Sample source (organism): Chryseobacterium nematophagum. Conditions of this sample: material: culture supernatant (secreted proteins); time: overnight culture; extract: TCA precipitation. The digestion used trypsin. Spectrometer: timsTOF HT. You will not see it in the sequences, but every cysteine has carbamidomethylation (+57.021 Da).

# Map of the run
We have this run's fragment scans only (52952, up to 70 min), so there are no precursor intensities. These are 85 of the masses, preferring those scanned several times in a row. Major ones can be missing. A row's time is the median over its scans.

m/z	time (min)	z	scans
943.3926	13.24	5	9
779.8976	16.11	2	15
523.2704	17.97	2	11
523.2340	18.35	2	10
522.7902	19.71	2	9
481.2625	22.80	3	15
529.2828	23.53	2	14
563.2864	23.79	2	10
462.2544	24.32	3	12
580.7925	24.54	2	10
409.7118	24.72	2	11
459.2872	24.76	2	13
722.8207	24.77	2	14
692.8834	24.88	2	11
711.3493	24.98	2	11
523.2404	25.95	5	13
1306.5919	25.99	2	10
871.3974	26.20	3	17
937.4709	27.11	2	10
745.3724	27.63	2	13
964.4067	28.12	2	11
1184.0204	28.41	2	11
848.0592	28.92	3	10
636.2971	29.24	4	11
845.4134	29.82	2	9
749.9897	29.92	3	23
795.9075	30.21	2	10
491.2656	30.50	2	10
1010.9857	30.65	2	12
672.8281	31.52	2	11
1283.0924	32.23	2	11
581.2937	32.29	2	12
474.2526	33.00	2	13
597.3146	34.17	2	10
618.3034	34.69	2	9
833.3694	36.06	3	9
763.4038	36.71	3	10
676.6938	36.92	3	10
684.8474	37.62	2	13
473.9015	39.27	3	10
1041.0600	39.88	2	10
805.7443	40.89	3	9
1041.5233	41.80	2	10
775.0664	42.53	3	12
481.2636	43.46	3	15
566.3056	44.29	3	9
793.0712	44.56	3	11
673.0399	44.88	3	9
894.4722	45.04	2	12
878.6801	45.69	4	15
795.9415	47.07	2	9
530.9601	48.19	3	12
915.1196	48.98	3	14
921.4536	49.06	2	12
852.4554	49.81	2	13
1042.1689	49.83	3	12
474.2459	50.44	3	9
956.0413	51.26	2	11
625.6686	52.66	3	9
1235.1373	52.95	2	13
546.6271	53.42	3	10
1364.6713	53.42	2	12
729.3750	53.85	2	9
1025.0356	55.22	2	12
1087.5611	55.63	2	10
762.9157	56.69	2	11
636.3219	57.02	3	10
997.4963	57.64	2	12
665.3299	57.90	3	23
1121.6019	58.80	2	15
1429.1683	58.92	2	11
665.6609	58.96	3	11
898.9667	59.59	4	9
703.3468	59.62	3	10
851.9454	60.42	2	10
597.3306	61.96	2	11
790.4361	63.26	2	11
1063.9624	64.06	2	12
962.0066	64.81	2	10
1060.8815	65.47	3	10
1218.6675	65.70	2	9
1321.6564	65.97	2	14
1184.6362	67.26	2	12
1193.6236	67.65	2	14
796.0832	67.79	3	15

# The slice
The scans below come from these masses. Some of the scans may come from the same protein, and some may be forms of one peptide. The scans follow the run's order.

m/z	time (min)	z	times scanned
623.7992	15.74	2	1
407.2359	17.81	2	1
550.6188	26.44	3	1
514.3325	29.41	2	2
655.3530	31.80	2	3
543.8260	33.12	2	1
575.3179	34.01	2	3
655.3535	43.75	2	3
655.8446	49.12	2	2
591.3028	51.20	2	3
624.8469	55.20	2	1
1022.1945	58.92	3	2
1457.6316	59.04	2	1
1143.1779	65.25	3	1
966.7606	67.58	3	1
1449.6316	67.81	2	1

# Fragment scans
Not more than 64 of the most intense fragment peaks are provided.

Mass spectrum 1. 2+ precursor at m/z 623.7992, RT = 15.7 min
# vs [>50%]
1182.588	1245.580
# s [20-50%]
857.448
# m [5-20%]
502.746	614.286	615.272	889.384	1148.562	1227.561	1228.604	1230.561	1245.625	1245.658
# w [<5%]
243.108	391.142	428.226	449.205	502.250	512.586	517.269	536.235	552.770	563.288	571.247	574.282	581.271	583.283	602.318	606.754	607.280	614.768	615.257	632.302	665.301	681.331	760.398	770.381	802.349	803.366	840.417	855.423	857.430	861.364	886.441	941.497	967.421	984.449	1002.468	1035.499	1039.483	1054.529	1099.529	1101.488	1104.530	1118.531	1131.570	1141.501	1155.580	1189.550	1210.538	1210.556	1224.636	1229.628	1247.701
Fragment annotation:
- 517.269: y4
- 632.302: y5 +D
- 760.398: y6 +K
- 857.448: y7 +P
- 502.746: y8++ +M(+15.99)
- 1118.531: y9 +N
- 1189.550: y10 +A
- 243.108: b3 +GAN
- 614.286: y5-H2O
- 840.417: y7-NH3
- 1054.529: y9-CH4SO
- 1101.488: y9-NH3
- 615.272: p-NH3++
Peptide candidates: {"GANM(+15.99)PKDNVER": "99%"}
Source protein: Probable transcriptional regulatory protein D1632_04175 (D1632_04175, A0A3M7LF70)

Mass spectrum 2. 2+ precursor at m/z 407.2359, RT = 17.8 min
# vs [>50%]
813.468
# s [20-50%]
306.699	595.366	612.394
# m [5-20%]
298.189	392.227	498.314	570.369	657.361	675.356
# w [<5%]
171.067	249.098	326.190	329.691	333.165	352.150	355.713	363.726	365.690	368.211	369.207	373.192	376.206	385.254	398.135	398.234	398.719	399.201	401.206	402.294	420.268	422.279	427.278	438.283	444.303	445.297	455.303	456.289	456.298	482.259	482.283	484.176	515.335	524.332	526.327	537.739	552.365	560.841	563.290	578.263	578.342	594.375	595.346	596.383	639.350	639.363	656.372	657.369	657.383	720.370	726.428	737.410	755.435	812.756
Fragment annotation:
- 444.303: y3 +LRR
- 515.335: y4 +A
- 612.394: y5 +P
- 306.699: y5++
- 726.428: y6 +N
- 363.726: y6++
- 639.363: b6
- 427.278: y3-NH3
- 498.314: y4-NH3
- 595.366: y5-NH3
- 298.189: y5-NH3++
- 398.234: p-H2O++
- 398.719: p-NH3++
- 813.468: p
- 438.283: internal-PALR
Peptide candidates: {"SNPALRR": "99%"}
Source protein: Probable transcriptional regulatory protein D1632_04175 (D1632_04175, A0A3M7LF70)

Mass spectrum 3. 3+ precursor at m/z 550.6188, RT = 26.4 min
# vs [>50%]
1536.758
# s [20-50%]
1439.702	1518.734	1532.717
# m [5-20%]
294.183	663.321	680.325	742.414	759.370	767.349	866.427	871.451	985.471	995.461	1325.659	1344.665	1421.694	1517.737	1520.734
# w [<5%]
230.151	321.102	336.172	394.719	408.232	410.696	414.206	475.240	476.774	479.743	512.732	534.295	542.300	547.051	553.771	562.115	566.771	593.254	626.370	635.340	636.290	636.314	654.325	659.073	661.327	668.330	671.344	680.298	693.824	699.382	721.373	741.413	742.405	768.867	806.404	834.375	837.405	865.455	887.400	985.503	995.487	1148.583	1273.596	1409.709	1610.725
Fragment annotation:
- 294.183: y2 +FK
- 680.325: y5 +EEQ
- 767.349: y6 +S
- 866.427: y7 +V
- 995.461: y8 +E
- 1325.659: y11 +TTK
- 663.321: y11++
- 1439.702: y12 +N
- 1536.758: y13 +P
- 768.867: y13++
- 553.771: y9-NH3++
- 654.325: y11-H2O++
- 1421.694: y12-H2O
- 1518.734: y13-H2O
- 408.232: b4-H2O
- 230.151: internal-TK
Peptide candidates: {"IPNTTKEVSEEQFK": "99%"}
Source protein: Probable transcriptional regulatory protein D1632_04175 (D1632_04175, A0A3M7LF70)

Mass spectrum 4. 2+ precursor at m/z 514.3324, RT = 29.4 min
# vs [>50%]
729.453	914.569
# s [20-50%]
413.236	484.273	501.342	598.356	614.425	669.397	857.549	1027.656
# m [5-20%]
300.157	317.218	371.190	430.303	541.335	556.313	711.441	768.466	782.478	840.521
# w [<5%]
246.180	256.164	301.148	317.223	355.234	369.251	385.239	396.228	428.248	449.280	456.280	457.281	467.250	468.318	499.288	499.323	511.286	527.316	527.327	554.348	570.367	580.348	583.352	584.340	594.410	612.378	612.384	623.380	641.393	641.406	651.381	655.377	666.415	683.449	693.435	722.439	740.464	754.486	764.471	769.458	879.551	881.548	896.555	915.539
Fragment annotation:
- 246.180: y2 +VK
- 317.218: y3 +A
- 430.303: y4 +L
- 501.342: y5 +A
- 614.425: y6 +I
- 729.453: y7 +D
- 857.549: y8 +K
- 914.569: y9 +G
- 527.316: b5
- 598.356: b6 +A
- 711.441: b7 +L
- 782.478: b8 +A
- 881.548: b9 +V
- 840.521: y8-NH3
- 896.555: y9-H2O
- 449.280: y9-NH3++
- 396.228: b4-H2O
- 580.348: b6-H2O
- 693.435: b7-H2O
- 764.471: b8-H2O
- 499.323: a5
- 683.449: a7
- 754.486: a8
- 1027.656: p
- 256.164: internal-ALA
- 300.157: internal-DIA
- 355.234: internal-ALAV
- 369.251: internal-IALA
- 428.248: internal-KDIA
Peptide candidates: {"IGKDIALAVK": "99%"}
Source protein: Probable transcriptional regulatory protein D1632_04175 (D1632_04175, A0A3M7LF70)

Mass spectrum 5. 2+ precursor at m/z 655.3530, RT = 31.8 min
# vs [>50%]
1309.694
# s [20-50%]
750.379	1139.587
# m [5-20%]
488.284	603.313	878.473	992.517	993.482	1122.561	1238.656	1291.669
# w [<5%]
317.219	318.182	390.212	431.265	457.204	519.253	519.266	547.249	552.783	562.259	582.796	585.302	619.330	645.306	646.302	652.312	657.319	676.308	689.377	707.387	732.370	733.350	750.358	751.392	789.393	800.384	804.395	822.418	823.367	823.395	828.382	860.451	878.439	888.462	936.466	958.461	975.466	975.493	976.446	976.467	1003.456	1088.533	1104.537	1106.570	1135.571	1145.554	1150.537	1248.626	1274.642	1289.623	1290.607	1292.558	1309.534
Fragment annotation:
- 317.219: y3 +LGK
- 431.265: y4 +N
- 488.284: y5 +G
- 603.313: y6 +D
- 750.379: y7 +F
- 878.473: y8 +K
- 992.517: y9 +N
- 1139.587: y10 +F
- 1238.656: y11 +V
- 318.182: b3 +AVF
- 707.387: b6 +NKF
- 822.418: b7 +D
- 993.482: b9 +GN
- 1106.570: b10 +L
- 585.302: y6-H2O
- 732.370: y7-H2O
- 733.350: y7-NH3
- 975.493: y9-NH3
- 1122.561: y10-NH3
- 689.377: b6-H2O
- 975.466: b9-H2O
- 976.446: b9-NH3
- 1309.694: p
- 390.212: internal-FNK
Peptide candidates: {"AVFNKFDGNLGK": "99%"}
Source protein: Probable transcriptional regulatory protein D1632_04175 (D1632_04175, A0A3M7LF70)

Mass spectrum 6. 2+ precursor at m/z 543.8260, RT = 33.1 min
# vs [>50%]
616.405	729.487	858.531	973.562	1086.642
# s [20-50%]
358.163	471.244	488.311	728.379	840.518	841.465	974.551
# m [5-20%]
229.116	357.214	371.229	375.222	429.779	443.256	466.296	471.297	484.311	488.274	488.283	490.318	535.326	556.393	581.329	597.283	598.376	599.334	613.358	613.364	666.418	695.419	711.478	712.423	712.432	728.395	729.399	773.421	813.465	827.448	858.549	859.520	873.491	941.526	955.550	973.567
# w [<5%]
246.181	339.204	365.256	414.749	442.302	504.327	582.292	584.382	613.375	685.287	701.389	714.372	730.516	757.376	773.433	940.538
Fragment annotation:
- 246.181: y2 +VK
- 375.222: y3 +E
- 488.311: y4 +I
- 616.405: y5 +K
- 729.487: y6 +L
- 858.531: y7 +E
- 973.562: y8 +D
- 229.116: b2 +LD
- 358.163: b3 +E
- 471.244: b4 +L
- 599.334: b5 +K
- 712.423: b6 +I
- 841.465: b7 +E
- 940.538: b8 +V
- 357.214: y3-H2O
- 711.478: y6-H2O
- 840.518: y7-H2O
- 955.550: y8-H2O
- 581.329: b5-H2O
- 1086.642: p
- 371.229: internal-ELK
- 484.311: internal-ELKI
Peptide candidates: {"LDELKIEVK": "99%"}
Source protein: Probable transcriptional regulatory protein D1632_04175 (D1632_04175, A0A3M7LF70)

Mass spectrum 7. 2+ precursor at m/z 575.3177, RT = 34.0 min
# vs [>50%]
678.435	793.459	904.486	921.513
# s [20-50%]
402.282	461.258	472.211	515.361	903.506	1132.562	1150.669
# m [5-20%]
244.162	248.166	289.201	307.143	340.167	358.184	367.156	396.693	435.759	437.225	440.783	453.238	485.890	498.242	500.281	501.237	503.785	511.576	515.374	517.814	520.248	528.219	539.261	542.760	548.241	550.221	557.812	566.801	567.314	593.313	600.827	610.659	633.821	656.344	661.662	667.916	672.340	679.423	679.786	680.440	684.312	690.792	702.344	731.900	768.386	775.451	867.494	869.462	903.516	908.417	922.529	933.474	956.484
Fragment annotation:
- 402.282: y3 +VKR
- 515.361: y4 +I
- 678.435: y5 +Y
- 793.459: y6 +D
- 921.513: y7 +Q
- 461.258: y7++
- 517.814: y8++ +L
- 472.211: b4
- 775.451: y6-H2O
- 903.506: y7-H2O
- 904.486: y7-NH3
- 566.801: p-NH3++
Peptide candidates: {"DLQDYIVKR": "99%"}
Source protein: AhpC/TSA family protein (D1631_03555, A0A3M7TBZ7)

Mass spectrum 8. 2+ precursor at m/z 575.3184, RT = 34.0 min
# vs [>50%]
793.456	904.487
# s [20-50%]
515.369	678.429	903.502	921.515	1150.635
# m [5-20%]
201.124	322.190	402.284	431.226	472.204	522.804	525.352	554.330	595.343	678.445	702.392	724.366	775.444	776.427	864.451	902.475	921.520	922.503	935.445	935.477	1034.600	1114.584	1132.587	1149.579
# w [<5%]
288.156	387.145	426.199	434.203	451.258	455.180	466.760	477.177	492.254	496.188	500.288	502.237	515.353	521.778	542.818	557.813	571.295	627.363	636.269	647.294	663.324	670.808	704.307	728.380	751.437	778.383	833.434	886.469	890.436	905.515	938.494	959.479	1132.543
The same precursor as scan 7 and at about the same time. The peaks in common include that scan's b4, y3, y4, y5, y6 and y7.
Fragment annotation:
- 402.284: y3 +VKR
- 515.369: y4 +I
- 678.429: y5 +Y
- 793.456: y6 +D
- 921.515: y7 +Q
- 1034.600: y8 +L
- 472.204: b4
- 775.444: y6-H2O
- 776.427: y6-NH3
- 903.502: y7-H2O
- 904.487: y7-NH3
- 455.180: b4-NH3
- 201.124: a2
Peptide candidates: {"DLQDYIVKR": "99%"}
Source protein: AhpC/TSA family protein (D1631_03555, A0A3M7TBZ7)

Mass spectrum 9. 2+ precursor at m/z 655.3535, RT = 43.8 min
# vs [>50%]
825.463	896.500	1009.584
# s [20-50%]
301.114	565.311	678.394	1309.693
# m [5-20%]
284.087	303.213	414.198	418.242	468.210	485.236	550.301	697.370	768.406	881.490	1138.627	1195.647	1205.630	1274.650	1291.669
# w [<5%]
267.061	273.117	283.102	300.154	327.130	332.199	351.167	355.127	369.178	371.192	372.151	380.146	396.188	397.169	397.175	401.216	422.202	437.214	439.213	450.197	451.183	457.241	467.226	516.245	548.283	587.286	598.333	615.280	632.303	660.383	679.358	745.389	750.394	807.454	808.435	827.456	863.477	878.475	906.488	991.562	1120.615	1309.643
Fragment annotation:
- 303.213: y2 +RK
- 418.242: y3 +D
- 565.311: y4 +F
- 678.394: y5 +I
- 825.463: y6 +F
- 896.500: y7 +A
- 1009.584: y8 +L
- 1138.627: y9 +E
- 1195.647: y10 +G
- 598.333: y10++
- 301.114: b3 +NGE
- 414.198: b4 +L
- 485.236: b5 +A
- 632.303: b6 +F
- 745.389: b7 +I
- 401.216: y3-NH3
- 548.283: y4-NH3
- 660.383: y5-H2O
- 807.454: y6-H2O
- 808.435: y6-NH3
- 1120.615: y9-H2O
- 283.102: b3-H2O
- 284.087: b3-NH3
- 396.188: b4-H2O
- 397.169: b4-NH3
- 467.226: b5-H2O
- 468.210: b5-NH3
- 615.280: b6-NH3
- 273.117: a3
- 457.241: a5
- 1309.693: p
- 300.154: internal-GEL
- 332.199: internal-LAF
- 371.192: internal-GELA
Peptide candidates: {"NGELAFIFDRK": "99%"}
Source protein: Probable transcriptional regulatory protein D1632_04175 (D1632_04175, A0A3M7LF70)

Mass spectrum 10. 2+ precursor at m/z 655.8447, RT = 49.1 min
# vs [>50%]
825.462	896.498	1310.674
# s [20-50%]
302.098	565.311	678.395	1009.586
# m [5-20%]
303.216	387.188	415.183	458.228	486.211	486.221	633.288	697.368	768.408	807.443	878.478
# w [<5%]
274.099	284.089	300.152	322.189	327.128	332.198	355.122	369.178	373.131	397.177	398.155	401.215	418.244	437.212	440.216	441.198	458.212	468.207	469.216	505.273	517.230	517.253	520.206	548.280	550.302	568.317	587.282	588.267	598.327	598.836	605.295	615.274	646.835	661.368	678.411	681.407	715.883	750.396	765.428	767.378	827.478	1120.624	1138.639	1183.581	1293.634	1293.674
Compared with scan 9, this peptide measures about 0.98 Da heavier. Recurring here: that scan's y3, y4, y5, y6, y7, y8, y9 and y10++. Moved by the same mass: scan 9's b3 to 302.098, b4 to 415.183, b5 to 486.221, b6 to 633.288.
Fragment annotation:
- 303.216: y2 +RK
- 418.244: y3 +D
- 565.311: y4 +F
- 678.395: y5 +I
- 825.462: y6 +F
- 896.498: y7 +A
- 1009.586: y8 +L
- 1138.639: y9 +E
- 598.327: y10++ +G
- 302.098: b3 +N(+0.98)GE
- 415.183: b4 +L
- 486.221: b5 +A
- 633.288: b6 +F
- 401.215: y3-NH3
- 548.280: y4-NH3
- 661.368: y5-NH3
- 807.443: y6-H2O
- 878.478: y7-H2O
- 1120.624: y9-H2O
- 284.089: b3-H2O
- 397.177: b4-H2O
- 398.155: b4-NH3
- 468.207: b5-H2O
- 615.274: b6-H2O
- 274.099: a3
- 387.188: a4
- 458.228: a5
- 605.295: a6
- 646.835: p-H2O++
- 1310.674: p
- 332.198: internal-LAF
Peptide candidates: {"N(+0.98)GELAFIFDRK": "99%"}
Source protein: Probable transcriptional regulatory protein D1632_04175 (D1632_04175, A0A3M7LF70)

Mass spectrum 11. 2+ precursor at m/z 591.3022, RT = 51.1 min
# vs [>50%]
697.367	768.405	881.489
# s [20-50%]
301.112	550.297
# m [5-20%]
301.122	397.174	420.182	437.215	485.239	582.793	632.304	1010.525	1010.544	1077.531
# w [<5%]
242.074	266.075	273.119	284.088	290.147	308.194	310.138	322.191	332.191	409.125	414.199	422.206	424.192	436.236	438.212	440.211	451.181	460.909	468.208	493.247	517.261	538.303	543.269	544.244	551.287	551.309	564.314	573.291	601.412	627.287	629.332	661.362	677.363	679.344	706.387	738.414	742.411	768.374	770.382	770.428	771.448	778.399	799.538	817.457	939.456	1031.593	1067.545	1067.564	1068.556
Against scan 9, the neutral mass is about 128.10 Da lighter. The peaks in common include scan 9's b3, b4, b5 and b6. Moved by the same mass: scan 9's y3 to 290.147 (y2 here), y4 to 437.215 (y3 here), y5 to 550.297 (y4 here), y6 to 697.367 (y5 here), y7 to 768.405 (y6 here).
Fragment annotation:
- 290.147: y2 +DR
- 437.215: y3 +F
- 550.297: y4 +I
- 697.367: y5 +F
- 768.405: y6 +A
- 881.489: y7 +L
- 1010.525: y8 +E
- 1067.545: y9 +G
- 301.112: b3 +NGE
- 414.199: b4 +L
- 485.239: b5 +A
- 632.304: b6 +F
- 420.182: y3-NH3
- 284.088: b3-NH3
- 397.174: b4-NH3
- 468.208: b5-NH3
- 273.119: a3
- 582.793: p-NH3++
- 1068.556: y9 isotope
Peptide candidates: {"NGELAFIFDR": "99%"}
Source protein: Probable transcriptional regulatory protein D1632_04175 (D1632_04175, A0A3M7LF70)

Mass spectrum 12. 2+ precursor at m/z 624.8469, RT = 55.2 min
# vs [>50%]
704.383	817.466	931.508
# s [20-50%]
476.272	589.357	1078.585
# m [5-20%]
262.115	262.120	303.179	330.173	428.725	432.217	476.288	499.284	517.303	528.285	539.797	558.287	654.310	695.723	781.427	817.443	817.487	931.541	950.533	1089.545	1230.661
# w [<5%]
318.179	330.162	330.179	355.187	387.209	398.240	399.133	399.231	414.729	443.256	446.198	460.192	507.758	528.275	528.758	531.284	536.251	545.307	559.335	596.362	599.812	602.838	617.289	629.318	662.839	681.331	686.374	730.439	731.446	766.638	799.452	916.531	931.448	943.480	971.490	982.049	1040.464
Fragment annotation:
- 476.272: y4
- 589.357: y5 +L
- 704.383: y6 +D
- 817.466: y7 +I
- 931.508: y8 +N
- 1078.585: y9 +F
- 539.797: y9++
- 318.179: b3 +GIF
- 432.217: b4 +N
- 545.307: b5 +I
- 686.374: y6-H2O
- 799.452: y7-H2O
- 531.284: y9-NH3++
- 528.285: b5-NH3
- 971.490: b9-H2O
- 262.120: internal-FN
Peptide candidates: {"GIFNIDLSQ(+0.98)IK": "95%"}
Source protein: Probable transcriptional regulatory protein D1632_04175 (D1632_04175, A0A3M7LF70)

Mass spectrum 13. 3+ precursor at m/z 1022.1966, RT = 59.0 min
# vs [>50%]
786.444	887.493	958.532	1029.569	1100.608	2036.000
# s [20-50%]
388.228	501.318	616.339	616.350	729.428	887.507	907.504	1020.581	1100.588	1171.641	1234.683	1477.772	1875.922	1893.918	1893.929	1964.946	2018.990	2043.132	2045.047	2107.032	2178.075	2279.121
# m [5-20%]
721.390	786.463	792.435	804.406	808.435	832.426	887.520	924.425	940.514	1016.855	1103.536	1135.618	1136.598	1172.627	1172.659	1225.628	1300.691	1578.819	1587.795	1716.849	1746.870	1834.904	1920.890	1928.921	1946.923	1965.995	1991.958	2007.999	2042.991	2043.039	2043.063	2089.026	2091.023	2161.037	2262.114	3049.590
Fragment annotation: no ion series assigned
Peptide candidates: none found

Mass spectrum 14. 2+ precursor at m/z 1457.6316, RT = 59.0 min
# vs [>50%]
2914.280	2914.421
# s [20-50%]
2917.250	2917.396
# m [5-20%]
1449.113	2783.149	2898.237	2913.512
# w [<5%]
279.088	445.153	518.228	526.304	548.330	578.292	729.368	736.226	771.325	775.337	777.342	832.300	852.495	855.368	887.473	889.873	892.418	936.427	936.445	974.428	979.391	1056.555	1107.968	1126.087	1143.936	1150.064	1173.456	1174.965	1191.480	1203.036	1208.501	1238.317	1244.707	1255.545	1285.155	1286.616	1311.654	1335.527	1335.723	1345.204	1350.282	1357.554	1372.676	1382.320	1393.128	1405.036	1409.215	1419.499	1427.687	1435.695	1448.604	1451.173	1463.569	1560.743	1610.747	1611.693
Fragment annotation:
- 936.427: y8
- 1191.480: b10
- 2783.149: b23
- 832.300: b7-H2O
- 1173.456: b10-H2O
- 1448.604: p-H2O++
- 1449.113: p-NH3++
Peptide candidates: {"FEEDDDVQNVYHNMEITEELM(+15.99)NAL": "50%", "FEEDDDVQNVYHNM(+15.99)EITEELMNAL": "10%", "something unlisted": "40%"}
Positional isomers that this scan does not fully resolve.
Source protein: Probable transcriptional regulatory protein D1632_04175 (D1632_04175, A0A3M7LF70), if the peptide is right

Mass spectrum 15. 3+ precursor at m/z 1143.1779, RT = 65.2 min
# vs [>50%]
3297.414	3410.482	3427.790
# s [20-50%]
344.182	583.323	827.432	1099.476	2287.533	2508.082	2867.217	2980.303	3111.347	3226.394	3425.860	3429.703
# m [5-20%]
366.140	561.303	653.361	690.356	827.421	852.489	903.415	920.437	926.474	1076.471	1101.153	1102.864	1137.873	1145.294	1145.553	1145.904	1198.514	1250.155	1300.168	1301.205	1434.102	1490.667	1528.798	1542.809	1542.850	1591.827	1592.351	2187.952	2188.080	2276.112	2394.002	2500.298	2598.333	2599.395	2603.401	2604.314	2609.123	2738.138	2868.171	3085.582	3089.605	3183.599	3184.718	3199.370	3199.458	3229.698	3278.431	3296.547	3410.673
Fragment annotation:
- 561.303: y5
- 690.356: y6 +E
- 920.437: y8 +TE
- 2508.082: b20
- 2609.123: b21 +T
- 2738.138: b22 +E
- 2867.217: b23 +E
- 1434.102: b23++
- 2980.303: b24 +L
- 1490.667: b24++
- 3111.347: b25 +M
- 903.415: y8-NH3
- 1145.553: y10-NH3
- 3278.431: b27-H2O
Peptide candidates: {"MLERFEEDDDVQNVYHNMEITEELMNAL": "60%", "something unlisted": "40%"}
Source protein: Probable transcriptional regulatory protein D1632_04175 (D1632_04175, A0A3M7LF70), if the peptide is right

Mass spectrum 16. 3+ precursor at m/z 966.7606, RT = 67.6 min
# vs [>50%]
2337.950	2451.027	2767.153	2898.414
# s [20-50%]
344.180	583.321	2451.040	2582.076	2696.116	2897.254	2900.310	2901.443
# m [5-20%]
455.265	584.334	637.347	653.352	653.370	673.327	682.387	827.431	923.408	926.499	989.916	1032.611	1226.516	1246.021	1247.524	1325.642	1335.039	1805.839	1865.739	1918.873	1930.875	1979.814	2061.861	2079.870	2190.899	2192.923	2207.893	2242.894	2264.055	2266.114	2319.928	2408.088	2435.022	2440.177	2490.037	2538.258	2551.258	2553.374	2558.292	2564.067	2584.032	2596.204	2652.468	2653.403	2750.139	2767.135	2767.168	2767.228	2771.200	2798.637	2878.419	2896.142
Fragment annotation:
- 1865.739: b15
- 989.916: b16++ +I
- 2079.870: b17 +T
- 2337.950: b19 +EE
- 2451.027: b20 +L
- 2582.076: b21 +M
- 2696.116: b22 +N
- 2767.153: b23 +A
- 673.327: y6-NH3
- 2061.861: b17-H2O
- 2190.899: b18-H2O
- 2319.928: b19-H2O
- 2564.067: b21-H2O
- 2750.139: b23-NH3
- 344.180: internal-EIT
Peptide candidates: {"FEEDDDVQNVYHNMEITEELMNAL": "80%", "something unlisted": "20%"}
Source protein: Probable transcriptional regulatory protein D1632_04175 (D1632_04175, A0A3M7LF70), if the peptide is right

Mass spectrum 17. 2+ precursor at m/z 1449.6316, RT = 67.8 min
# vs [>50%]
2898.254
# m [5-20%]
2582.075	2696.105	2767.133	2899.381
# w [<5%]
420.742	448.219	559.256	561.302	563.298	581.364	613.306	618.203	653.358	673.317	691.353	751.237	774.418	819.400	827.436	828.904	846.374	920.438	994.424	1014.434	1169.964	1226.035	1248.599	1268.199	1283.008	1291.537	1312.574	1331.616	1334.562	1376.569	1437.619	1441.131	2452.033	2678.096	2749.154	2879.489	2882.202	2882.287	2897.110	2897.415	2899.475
Fragment annotation:
- 448.219: y4
- 561.302: y5 +L
- 819.400: y7 +EE
- 920.438: y8 +T
- 751.237: b6
- 1226.035: b20++
- 2582.075: b21 +M
- 1291.537: b21++
- 2696.105: b22 +N
- 2767.133: b23 +A
- 673.317: y6-NH3
- 618.203: b5-H2O
- 1283.008: b21-NH3++
- 2678.096: b22-H2O
- 2749.154: b23-H2O
- 1441.131: p-NH3++
- 2898.254: p
Peptide candidates: {"FEEDDDVQNVYHNMEITEELMNAL": "90%"}
Source protein: Probable transcriptional regulatory protein D1632_04175 (D1632_04175, A0A3M7LF70)

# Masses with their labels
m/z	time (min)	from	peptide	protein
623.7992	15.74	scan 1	GANM(+15.99)PKDNVER	Probable transcriptional regulatory protein D1632_04175 (A0A3M7LF70)
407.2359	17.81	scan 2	SNPALRR	Probable transcriptional regulatory protein D1632_04175 (A0A3M7LF70)
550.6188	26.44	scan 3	IPNTTKEVSEEQFK	Probable transcriptional regulatory protein D1632_04175 (A0A3M7LF70)
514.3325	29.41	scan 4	IGKDIALAVK	Probable transcriptional regulatory protein D1632_04175 (A0A3M7LF70)
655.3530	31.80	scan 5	AVFNKFDGNLGK	Probable transcriptional regulatory protein D1632_04175 (A0A3M7LF70)
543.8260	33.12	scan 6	LDELKIEVK	Probable transcriptional regulatory protein D1632_04175 (A0A3M7LF70)
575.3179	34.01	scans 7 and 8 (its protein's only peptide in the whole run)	DLQDYIVKR	AhpC/TSA family protein (A0A3M7TBZ7) (rests on one peptide)
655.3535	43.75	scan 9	NGELAFIFDRK	Probable transcriptional regulatory protein D1632_04175 (A0A3M7LF70)
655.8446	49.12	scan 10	N(+0.98)GELAFIFDRK	Probable transcriptional regulatory protein D1632_04175 (A0A3M7LF70)
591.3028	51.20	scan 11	NGELAFIFDR	Probable transcriptional regulatory protein D1632_04175 (A0A3M7LF70)
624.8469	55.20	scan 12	GIFNIDLSQ(+0.98)IK	Probable transcriptional regulatory protein D1632_04175 (A0A3M7LF70)
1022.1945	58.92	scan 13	unassigned	-
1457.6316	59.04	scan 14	FEEDDDVQNVYHNMEITEELM(+15.99)NAL (uncertain)	Probable transcriptional regulatory protein D1632_04175 (A0A3M7LF70), if the peptide is right
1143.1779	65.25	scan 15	MLERFEEDDDVQNVYHNMEITEELMNAL (uncertain)	Probable transcriptional regulatory protein D1632_04175 (A0A3M7LF70), if the peptide is right
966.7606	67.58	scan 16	FEEDDDVQNVYHNMEITEELMNAL (uncertain)	Probable transcriptional regulatory protein D1632_04175 (A0A3M7LF70), if the peptide is right
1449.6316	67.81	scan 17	FEEDDDVQNVYHNMEITEELMNAL	Probable transcriptional regulatory protein D1632_04175 (A0A3M7LF70)

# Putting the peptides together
- Scans 1, 2, 3, 4, 5, 6, 9, 10, 11, 12 and 17: 10 peptides of Probable transcriptional regulatory protein D1632_04175 (D1632_04175, A0A3M7LF70). These scans cover residues 26-35, 43-49, 56-66, 112-145, 186-194, 201-214 and 223-246 of its 246 residues. Scans 14, 15 and 16 may belong here too.